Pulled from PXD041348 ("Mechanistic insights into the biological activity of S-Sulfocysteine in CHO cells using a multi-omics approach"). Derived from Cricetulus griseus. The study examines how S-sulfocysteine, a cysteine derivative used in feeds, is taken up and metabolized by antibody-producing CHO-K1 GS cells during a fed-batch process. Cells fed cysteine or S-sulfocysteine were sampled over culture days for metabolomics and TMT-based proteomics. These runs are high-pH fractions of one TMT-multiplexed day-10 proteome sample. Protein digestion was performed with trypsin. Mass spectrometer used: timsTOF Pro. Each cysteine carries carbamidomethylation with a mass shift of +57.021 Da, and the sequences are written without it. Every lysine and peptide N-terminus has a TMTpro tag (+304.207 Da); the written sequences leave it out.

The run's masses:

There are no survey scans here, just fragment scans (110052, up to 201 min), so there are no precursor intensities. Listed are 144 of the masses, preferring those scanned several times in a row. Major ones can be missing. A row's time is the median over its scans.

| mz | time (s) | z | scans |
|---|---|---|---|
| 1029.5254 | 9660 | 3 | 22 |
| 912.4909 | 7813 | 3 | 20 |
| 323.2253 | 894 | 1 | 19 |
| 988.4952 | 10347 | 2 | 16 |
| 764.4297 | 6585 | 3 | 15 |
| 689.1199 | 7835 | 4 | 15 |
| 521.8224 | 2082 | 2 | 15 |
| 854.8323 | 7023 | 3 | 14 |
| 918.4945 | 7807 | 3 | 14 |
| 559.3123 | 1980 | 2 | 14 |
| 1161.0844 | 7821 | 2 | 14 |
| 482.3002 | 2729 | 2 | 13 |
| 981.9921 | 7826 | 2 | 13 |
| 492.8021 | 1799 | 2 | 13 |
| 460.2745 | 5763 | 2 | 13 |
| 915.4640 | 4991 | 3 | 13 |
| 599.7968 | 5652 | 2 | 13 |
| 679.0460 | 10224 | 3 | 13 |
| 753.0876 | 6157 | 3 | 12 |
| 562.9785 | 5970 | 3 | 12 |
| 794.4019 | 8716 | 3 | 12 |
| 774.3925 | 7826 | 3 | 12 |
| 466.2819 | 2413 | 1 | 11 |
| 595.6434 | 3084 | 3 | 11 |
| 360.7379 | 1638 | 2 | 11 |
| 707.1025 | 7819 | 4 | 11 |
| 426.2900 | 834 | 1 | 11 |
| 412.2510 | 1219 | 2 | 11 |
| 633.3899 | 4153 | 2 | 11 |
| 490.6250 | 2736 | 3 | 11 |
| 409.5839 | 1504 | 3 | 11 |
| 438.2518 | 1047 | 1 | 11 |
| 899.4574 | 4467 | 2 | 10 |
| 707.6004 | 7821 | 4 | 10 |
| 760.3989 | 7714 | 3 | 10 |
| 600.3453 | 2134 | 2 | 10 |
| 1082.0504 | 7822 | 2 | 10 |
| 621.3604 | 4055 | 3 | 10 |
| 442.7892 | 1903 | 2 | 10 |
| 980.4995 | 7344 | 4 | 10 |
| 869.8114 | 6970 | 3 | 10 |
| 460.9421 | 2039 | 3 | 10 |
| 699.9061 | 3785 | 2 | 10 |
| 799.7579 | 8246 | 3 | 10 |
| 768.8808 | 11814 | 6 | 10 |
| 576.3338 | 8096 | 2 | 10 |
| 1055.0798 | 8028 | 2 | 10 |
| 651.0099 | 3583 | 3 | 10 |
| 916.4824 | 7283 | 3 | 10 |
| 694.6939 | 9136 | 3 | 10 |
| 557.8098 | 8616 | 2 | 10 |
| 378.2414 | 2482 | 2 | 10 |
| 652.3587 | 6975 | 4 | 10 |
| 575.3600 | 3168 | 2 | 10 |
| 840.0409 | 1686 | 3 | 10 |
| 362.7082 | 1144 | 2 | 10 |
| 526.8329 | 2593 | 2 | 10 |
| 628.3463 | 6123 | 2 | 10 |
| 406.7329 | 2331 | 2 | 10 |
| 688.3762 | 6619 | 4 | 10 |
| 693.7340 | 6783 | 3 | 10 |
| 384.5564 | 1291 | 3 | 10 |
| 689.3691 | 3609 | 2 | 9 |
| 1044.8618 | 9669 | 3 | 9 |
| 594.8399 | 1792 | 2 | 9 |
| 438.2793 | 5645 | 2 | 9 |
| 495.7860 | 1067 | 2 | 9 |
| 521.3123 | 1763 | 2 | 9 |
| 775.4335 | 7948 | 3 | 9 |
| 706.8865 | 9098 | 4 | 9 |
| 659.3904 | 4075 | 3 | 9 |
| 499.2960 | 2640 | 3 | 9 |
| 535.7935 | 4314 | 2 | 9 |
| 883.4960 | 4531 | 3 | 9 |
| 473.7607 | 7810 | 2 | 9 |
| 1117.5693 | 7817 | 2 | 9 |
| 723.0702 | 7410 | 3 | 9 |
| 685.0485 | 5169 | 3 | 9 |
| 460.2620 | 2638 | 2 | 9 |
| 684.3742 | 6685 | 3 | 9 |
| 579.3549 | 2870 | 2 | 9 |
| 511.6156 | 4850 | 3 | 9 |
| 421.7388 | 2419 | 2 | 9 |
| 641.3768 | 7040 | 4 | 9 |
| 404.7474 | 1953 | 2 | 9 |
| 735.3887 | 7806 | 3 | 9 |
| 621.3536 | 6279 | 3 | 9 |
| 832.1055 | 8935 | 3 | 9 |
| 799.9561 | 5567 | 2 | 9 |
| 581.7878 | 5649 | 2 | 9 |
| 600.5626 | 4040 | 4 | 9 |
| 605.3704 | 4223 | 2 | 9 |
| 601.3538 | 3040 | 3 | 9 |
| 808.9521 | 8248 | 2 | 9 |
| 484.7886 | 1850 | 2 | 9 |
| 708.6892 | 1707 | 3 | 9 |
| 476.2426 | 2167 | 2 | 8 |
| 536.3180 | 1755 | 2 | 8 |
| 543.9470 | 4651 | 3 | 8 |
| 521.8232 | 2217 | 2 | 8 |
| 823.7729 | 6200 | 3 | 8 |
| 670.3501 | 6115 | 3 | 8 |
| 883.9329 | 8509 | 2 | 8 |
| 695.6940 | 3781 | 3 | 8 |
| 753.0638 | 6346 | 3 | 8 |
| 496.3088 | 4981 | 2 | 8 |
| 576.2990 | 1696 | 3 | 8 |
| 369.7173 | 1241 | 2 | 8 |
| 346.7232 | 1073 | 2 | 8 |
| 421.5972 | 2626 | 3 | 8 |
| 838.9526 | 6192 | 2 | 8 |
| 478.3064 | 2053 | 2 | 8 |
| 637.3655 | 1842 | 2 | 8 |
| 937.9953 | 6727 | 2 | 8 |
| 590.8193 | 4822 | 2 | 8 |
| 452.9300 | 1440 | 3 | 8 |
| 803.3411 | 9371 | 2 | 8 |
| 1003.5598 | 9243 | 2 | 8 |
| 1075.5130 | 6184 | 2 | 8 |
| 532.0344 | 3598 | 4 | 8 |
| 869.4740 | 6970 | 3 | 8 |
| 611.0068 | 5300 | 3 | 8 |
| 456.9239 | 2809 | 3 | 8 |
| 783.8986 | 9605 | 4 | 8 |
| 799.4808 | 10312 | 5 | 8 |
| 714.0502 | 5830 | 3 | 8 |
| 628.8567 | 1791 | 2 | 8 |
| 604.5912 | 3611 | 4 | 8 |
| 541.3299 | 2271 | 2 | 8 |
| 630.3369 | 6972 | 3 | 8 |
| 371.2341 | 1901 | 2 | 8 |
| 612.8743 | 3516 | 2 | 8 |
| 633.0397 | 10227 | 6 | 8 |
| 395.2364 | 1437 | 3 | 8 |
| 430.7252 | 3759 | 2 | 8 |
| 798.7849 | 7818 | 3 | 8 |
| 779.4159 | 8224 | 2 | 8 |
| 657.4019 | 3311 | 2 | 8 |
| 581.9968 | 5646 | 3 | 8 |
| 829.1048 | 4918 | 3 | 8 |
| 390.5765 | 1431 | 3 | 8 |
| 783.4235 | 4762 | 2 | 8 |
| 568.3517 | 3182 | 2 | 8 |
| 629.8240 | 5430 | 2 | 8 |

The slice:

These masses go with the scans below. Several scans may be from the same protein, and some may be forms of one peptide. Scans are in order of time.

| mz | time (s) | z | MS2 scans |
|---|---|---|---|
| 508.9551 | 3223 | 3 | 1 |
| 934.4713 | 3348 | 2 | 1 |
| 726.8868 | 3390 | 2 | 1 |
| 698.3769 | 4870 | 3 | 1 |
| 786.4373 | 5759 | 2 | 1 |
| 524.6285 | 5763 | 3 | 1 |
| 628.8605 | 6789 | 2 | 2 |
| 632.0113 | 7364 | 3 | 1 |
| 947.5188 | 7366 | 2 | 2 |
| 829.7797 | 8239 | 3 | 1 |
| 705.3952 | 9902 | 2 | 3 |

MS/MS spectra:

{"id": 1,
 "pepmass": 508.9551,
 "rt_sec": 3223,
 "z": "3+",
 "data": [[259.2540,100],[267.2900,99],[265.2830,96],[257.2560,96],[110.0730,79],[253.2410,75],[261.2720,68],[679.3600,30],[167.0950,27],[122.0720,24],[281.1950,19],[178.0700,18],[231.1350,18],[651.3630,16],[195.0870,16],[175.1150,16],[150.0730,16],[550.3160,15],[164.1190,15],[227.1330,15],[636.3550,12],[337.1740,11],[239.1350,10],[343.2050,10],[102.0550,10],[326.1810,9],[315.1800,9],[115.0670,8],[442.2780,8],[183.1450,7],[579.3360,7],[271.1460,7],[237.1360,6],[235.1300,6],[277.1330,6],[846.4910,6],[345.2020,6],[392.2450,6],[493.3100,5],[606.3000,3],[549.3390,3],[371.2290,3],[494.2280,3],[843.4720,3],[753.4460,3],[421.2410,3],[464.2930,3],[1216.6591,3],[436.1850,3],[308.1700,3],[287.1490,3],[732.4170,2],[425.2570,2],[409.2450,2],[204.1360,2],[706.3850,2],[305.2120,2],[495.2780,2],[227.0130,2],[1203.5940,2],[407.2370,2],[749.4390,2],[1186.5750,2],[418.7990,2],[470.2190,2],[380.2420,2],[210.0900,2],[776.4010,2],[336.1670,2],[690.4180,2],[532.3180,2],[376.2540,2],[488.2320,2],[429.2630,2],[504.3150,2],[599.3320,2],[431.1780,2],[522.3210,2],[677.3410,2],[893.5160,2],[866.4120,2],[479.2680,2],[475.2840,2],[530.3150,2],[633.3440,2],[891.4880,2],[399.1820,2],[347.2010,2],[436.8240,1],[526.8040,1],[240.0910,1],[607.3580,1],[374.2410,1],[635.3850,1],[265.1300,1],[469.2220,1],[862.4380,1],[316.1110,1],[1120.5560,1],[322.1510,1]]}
Peptide matches:
1. STGEPLGHVPAR (prob. 0.99)
Source protein: Lipoma-preferred partner isoform X4 (Lpp, A0A9J7GVX6)
Annotated peaks: Imm-H 110.0730 | b_4 679.3600 | a_4 651.3630 | b_3 550.3160 | y_6 636.3550 | y_3 343.2050 | Imm-E 102.0550 | y_3-NH3 326.1810 | y_2-NH3^2 115.0670 | y_4 442.2780 | y_5 579.3360 | y_8 846.4910 | b_1 392.2450 | y_7-NH3 732.4170 | y_4-NH3 425.2570 | intact tag 305.2120 | y_7 749.4390 | b_5 776.4010 | a_3 522.3210 | y_9-H2O^2 479.2680 | b_2-H2O 475.2840

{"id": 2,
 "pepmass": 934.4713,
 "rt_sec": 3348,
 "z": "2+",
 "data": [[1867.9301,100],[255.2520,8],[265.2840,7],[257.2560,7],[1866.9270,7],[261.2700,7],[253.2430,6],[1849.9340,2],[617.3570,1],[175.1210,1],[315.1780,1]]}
Peptide matches:
1. GSPAPSSASSSASDLSR (prob. 0.60)
2. something unlisted (prob. 0.40)
Source protein: COP9 signalosome complex subunit 1 (Gps1, A0A9J7JXS8), if the peptide is right
Annotated peaks: parent 1867.9301 | b_4 617.3570 | y_1 175.1210

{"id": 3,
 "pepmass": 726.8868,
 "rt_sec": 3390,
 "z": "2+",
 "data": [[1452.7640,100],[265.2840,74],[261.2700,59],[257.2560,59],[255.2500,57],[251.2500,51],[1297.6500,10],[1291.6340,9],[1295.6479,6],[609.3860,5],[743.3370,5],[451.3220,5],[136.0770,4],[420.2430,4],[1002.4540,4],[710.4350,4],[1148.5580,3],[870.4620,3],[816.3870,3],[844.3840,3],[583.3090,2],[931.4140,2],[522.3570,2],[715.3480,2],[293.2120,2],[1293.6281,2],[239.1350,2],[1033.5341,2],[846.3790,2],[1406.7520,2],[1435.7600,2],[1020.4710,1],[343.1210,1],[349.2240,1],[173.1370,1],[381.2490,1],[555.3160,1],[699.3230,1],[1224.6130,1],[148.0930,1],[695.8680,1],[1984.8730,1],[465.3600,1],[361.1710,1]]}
Peptide matches:
1. DYCTSAK (prob. 0.90)
Source protein: COP9 signalosome complex subunit 1 (Gps1, A0A9J7JXS8)
Annotated peaks: parent 1452.7640 | y_3 609.3860 | b_3 743.3370 | y_1 451.3220 | Imm-Y 136.0770 | b_1 420.2430 | b_6 1002.4540 | y_4 710.4350 | y_5 870.4620 | a_4 816.3870 | b_4 844.3840 | b_2 583.3090 | b_5 931.4140 | y_2 522.3570 | a_3 715.3480 | y_6 1033.5341 | a_2 555.3160

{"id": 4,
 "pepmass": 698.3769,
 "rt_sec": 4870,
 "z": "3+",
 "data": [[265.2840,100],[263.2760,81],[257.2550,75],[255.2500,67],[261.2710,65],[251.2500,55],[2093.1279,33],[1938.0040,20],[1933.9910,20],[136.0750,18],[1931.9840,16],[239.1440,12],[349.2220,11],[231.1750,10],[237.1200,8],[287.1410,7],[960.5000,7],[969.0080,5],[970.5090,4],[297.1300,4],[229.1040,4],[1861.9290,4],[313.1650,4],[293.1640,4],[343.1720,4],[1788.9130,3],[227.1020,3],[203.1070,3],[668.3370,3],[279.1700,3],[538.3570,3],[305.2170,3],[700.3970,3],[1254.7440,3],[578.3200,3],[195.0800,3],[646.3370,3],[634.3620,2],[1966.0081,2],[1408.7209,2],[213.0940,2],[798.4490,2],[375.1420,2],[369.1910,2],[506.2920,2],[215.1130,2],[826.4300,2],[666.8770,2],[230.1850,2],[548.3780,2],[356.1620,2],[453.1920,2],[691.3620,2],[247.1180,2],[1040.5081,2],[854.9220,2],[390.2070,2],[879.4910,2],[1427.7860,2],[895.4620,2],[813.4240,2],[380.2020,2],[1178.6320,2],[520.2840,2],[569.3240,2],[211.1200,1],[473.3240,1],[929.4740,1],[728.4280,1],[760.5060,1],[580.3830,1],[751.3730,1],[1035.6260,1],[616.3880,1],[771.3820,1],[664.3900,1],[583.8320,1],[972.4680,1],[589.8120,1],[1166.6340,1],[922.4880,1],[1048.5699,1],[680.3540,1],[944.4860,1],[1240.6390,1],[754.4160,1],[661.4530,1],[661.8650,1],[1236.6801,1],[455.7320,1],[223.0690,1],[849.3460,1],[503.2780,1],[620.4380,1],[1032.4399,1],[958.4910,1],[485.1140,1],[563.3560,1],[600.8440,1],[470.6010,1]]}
Peptide matches:
1. YTQETMEEAVKR (prob. 0.35)
2. something unlisted (prob. 0.65)
Source protein: von Willebrand factor A domain-containing protein 5A (LOC100759681, A0A9J7JKC1), if the peptide is right
Annotated peaks: parent 2093.1279 | Imm-Y 136.0750 | intact tag 305.2170 | y_8^2 634.3620 | b_4 826.4300 | b_6-H2O 1040.5081 | y_11^2 813.4240 | b_2 569.3240 | y_4-NH3 760.5060 | y_6 1035.6260 | y_7^2 583.8320 | y_7 1166.6340 | b_3-NH3 680.3540

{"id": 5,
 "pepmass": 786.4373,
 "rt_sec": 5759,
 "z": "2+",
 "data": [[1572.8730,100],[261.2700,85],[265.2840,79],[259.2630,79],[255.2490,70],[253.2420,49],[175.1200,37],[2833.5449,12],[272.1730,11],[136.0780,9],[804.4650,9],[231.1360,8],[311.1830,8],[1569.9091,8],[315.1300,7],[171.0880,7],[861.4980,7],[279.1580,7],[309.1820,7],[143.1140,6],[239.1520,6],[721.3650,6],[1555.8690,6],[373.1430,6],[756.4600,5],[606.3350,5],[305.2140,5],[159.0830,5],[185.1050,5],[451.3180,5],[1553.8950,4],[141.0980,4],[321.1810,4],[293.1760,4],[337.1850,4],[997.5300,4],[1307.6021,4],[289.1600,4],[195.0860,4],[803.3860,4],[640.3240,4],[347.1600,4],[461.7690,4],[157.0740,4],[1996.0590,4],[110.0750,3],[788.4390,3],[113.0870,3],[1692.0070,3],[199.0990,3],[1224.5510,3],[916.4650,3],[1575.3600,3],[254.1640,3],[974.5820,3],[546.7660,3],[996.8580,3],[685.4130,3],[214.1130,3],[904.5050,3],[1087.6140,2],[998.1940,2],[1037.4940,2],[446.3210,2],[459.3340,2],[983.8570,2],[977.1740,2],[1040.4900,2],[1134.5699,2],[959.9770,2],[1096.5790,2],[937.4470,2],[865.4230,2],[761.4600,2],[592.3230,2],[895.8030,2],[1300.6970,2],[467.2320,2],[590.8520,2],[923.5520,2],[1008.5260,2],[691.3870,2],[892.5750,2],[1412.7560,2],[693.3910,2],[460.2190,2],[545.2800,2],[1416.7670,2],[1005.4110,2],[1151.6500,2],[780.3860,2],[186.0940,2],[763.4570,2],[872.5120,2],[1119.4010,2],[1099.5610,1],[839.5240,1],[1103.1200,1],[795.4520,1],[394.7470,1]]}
Peptide matches:
1. SEAVLGLNPDPR (prob. 0.35)
2. something unlisted (prob. 0.65)
Source protein: Scavenger receptor class B member 1 (SCARB1, Q60417), if the peptide is right
Annotated peaks: y_1 175.1200 | y_2 272.1730 | b_5 804.4650 | b_6 861.4980 | intact tag 305.2140 | b_7 974.5820 | b_3 592.3230 | b_10 1300.6970 | y_4-NH3 467.2320 | b_4 691.3870

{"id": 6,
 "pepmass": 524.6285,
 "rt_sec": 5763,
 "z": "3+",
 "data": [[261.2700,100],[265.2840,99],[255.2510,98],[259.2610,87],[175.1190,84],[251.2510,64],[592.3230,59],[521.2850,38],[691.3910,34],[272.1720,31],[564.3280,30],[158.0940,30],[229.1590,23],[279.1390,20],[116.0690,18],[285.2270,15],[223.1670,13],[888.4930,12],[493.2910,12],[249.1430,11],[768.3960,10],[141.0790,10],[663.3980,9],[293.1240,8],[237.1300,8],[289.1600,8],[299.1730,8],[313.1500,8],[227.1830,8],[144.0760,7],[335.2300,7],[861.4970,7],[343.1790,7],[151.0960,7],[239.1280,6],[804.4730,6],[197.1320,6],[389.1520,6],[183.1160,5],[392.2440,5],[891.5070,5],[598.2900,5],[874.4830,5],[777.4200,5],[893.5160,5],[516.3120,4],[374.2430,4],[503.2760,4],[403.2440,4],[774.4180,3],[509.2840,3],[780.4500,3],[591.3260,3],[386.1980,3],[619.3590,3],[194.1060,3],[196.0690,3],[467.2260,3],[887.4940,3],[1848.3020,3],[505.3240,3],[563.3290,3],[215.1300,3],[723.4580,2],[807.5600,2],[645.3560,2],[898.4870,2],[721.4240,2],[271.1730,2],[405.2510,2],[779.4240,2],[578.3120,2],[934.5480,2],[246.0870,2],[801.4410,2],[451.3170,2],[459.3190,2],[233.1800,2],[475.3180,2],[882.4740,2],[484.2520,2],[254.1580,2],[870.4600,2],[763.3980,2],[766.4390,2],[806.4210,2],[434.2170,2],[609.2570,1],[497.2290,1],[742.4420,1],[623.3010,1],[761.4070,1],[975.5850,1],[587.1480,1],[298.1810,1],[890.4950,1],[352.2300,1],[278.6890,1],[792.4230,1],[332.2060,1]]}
Peptide matches:
1. SEAVLGLNPDPR (prob. 0.99)
Source protein: Scavenger receptor class B member 1 (SCARB1, Q60417)
Annotated peaks: y_1 175.1190 | b_3 592.3230 | b_2 521.2850 | b_4 691.3910 | y_2 272.1720 | a_3 564.3280 | y_1-NH3 158.0940 | a_2 493.2910 | y_7 768.3960 | a_4 663.3980 | b_6 861.4970 | b_5 804.4730 | b_1 392.2440 | y_5 598.2900 | b_2-H2O 503.2760 | y_4-NH3 467.2260 | y_4 484.2520 | y_2-H2O 254.1580

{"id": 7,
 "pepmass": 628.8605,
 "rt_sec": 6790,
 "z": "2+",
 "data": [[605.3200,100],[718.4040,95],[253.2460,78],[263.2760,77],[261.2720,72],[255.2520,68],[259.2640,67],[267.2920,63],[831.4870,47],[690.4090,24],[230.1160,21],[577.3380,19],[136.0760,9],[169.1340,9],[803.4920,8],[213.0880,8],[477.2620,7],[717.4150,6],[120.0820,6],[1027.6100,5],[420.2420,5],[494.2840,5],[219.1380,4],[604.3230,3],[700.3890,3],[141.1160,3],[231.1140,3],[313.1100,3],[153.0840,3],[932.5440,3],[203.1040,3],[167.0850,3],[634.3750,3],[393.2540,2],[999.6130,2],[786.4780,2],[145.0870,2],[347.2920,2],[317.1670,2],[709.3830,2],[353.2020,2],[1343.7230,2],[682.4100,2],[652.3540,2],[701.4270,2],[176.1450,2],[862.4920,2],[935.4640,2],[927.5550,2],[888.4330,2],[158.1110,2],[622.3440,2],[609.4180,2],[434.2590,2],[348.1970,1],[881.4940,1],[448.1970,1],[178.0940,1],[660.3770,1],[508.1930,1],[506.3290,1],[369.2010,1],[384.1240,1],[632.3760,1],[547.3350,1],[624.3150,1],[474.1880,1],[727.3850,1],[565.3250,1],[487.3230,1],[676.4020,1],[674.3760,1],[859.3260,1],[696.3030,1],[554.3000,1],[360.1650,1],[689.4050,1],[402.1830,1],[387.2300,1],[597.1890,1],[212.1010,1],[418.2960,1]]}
Peptide matches: no reliable match

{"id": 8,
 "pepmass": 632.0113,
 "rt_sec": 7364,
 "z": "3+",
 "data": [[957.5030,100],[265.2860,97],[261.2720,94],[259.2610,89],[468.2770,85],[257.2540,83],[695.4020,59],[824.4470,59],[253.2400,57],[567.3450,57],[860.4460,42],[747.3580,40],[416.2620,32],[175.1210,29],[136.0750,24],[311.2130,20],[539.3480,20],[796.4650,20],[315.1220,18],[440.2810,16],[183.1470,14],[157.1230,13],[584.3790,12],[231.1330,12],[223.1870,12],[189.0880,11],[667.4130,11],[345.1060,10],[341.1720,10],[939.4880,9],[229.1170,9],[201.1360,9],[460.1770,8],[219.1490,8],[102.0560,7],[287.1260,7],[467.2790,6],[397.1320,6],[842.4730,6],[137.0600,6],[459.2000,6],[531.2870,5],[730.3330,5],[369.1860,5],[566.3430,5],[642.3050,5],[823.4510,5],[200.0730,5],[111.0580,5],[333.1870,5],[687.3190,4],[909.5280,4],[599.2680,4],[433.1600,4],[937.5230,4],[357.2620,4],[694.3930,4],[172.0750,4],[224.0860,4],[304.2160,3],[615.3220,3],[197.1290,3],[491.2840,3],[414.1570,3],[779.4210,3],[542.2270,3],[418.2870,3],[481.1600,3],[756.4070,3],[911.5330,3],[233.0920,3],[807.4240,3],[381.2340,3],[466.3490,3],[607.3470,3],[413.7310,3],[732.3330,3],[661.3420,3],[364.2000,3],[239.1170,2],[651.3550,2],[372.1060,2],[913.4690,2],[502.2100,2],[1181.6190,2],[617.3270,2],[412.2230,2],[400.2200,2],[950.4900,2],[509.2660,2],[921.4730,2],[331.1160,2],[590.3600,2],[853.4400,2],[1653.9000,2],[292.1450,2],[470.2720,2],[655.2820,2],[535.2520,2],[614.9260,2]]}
Peptide matches:
1. YVQELPLDTDGALR (prob. 0.99)
Source protein: von Willebrand factor A domain-containing protein 5A (LOC100759681, A0A9J7JKC1)
Annotated peaks: y_9 957.5030 | b_1 468.2770 | b_3 695.4020 | b_4 824.4470 | b_2 567.3450 | y_8 860.4460 | y_7 747.3580 | y_4 416.2620 | y_1 175.1210 | Imm-Y 136.0750 | a_2 539.3480 | a_1 440.2810 | a_3 667.4130 | y_9-H2O 939.4880 | internal LD 229.1170 | Imm-E 102.0560 | y_5 531.2870 | y_7-NH3 730.3330 | internal PLDTDG 599.2680 | b_5 937.5230 | b_4-NH3 807.4240 | y_11-H2O 1181.6190

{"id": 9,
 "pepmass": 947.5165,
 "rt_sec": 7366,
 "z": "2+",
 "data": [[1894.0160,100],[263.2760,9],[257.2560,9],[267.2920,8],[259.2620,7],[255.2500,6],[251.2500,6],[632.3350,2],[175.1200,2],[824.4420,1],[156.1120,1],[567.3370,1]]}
The same neutral mass as scan 8, in a different charge state and at about the same time. The peaks in common include that scan's b_2, b_4 and y_1.
Peptide matches:
1. YVQELPLDTDGALR (prob. 0.90)
Source protein: von Willebrand factor A domain-containing protein 5A (LOC100759681, A0A9J7JKC1)
Annotated peaks: parent 1894.0160 | y_6 632.3350 | y_1 175.1200 | b_4 824.4420 | b_2 567.3370

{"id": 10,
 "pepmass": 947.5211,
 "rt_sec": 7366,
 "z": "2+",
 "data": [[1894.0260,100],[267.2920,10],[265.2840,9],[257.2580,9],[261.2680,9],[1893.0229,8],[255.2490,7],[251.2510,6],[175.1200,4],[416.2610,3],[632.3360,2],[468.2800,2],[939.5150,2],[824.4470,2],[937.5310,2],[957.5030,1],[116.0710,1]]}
Same precursor as scan 9 and at about the same time. Recurring here: that scan's b_4, y_1 and y_6.
Peptide matches:
1. YVQELPLDTDGALR (prob. 0.90)
Source protein: von Willebrand factor A domain-containing protein 5A (LOC100759681, A0A9J7JKC1)
Annotated peaks: parent 1894.0260 | y_1 175.1200 | y_4 416.2610 | y_6 632.3360 | b_1 468.2800 | b_4 824.4470 | b_5 937.5310 | y_9 957.5030

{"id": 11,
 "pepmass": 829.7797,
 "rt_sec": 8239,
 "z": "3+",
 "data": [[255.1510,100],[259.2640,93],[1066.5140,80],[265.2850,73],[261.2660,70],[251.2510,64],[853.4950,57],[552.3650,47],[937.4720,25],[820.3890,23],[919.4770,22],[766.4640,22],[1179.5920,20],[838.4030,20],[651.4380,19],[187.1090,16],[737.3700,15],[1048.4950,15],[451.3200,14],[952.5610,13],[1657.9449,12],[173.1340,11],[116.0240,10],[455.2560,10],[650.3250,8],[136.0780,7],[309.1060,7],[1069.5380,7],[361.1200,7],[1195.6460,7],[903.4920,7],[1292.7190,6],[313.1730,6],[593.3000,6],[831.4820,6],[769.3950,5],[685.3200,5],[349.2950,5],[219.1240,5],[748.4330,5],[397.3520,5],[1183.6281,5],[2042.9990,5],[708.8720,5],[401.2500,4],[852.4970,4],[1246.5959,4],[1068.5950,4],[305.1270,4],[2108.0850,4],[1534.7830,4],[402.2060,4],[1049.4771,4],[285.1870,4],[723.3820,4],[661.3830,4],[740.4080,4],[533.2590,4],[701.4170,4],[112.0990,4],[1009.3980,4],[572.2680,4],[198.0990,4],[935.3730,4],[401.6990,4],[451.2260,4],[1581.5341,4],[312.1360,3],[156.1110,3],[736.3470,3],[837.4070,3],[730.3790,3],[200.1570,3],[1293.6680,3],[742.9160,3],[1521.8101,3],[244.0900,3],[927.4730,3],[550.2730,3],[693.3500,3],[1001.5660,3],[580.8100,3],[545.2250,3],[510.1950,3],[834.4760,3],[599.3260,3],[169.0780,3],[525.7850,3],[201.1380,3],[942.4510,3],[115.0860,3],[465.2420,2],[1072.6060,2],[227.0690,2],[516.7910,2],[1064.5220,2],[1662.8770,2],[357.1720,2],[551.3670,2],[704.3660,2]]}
Peptide matches:
1. CQGSTVELLQDVSDVTK (prob. 0.99)
Source protein: RING-type E3 ubiquitin transferase (H671_3g9752, A0A061IEZ6)
Annotated peaks: b_7 1066.5140 | y_5 853.4950 | y_2 552.3650 | b_6 937.4720 | b_5-H2O 820.3890 | y_4 766.4640 | b_8 1179.5920 | b_5 838.4030 | y_3 651.4380 | b_7-H2O 1048.4950 | y_1 451.3200 | y_6 952.5610 | b_3 650.3250 | y_8 1195.6460 | b_2 593.3000 | b_7-NH3 1049.4771 | y_7-NH3^2 525.7850 | b_1 465.2420

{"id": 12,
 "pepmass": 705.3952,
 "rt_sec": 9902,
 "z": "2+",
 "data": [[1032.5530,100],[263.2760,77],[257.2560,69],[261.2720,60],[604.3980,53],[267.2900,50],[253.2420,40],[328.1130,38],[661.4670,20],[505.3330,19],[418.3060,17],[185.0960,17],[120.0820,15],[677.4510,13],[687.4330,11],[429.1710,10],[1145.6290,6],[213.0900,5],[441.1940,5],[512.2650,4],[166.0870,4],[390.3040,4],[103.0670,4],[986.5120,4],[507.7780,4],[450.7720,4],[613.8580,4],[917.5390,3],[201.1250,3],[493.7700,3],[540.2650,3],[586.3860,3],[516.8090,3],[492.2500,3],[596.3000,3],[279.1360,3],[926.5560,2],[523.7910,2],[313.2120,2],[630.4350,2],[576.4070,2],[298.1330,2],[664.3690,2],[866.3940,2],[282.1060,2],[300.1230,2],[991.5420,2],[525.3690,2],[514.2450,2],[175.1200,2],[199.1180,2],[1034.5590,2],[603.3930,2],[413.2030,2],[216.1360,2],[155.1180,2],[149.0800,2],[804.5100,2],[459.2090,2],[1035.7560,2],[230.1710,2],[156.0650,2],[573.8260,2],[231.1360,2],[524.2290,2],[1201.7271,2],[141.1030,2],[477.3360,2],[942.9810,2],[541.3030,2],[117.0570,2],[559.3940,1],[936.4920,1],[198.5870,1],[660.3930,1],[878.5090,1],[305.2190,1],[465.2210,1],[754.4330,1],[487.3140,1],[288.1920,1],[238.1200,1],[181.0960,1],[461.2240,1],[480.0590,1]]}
Peptide matches:
1. LSVTPDDLVF (prob. 0.95)
Source protein: von Willebrand factor A domain-containing protein 5A (LOC100759681, A0A9J7JKC1)
Annotated peaks: b_7 1032.5530 | b_3 604.3980 | internal PDD 328.1130 | b_2 505.3330 | b_1 418.3060 | Imm-F 120.0820 | b_4-H2O 687.4330 | b_8 1145.6290 | y_1 166.0870 | a_1 390.3040 | b_6 917.5390 | internal PDDLV 540.2650 | b_3-H2O 586.3860 | a_3 576.4070 | internal VTPD 413.2030 | a_2 477.3360 | b_2-H2O 487.3140

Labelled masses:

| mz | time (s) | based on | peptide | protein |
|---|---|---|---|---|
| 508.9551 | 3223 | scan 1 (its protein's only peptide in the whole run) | STGEPLGHVPAR | Lpp (rests on one peptide) |
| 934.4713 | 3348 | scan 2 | GSPAPSSASSSASDLSR (uncertain) | Gps1, if the peptide is right |
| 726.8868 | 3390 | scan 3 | DYCTSAK | Gps1 |
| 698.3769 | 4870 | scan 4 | YTQETMEEAVKR (only a guess) | von Willebrand factor A domain-containing protein 5A (A0A9J7JKC1), if the peptide is right |
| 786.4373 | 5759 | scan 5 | SEAVLGLNPDPR (only a guess) | SCARB1, if the peptide is right |
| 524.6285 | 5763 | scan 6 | SEAVLGLNPDPR | SCARB1 |
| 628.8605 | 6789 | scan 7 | unassigned | - |
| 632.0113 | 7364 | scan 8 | YVQELPLDTDGALR | von Willebrand factor A domain-containing protein 5A (A0A9J7JKC1) |
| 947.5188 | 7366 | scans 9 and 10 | YVQELPLDTDGALR | von Willebrand factor A domain-containing protein 5A (A0A9J7JKC1) |
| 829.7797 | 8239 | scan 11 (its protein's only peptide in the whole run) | CQGSTVELLQDVSDVTK | RING-type E3 ubiquitin transferase (A0A061IEZ6) (rests on one peptide) |
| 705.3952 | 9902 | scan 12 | LSVTPDDLVF | von Willebrand factor A domain-containing protein 5A (A0A9J7JKC1) |

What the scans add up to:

- Scans 8, 9, 10 and 12: 2 peptides of von Willebrand factor A domain-containing protein 5A (LOC100759681, A0A9J7JKC1). These scans cover residues 162-175 and 829-838 of its 838 residues. Scan 4 may belong here too.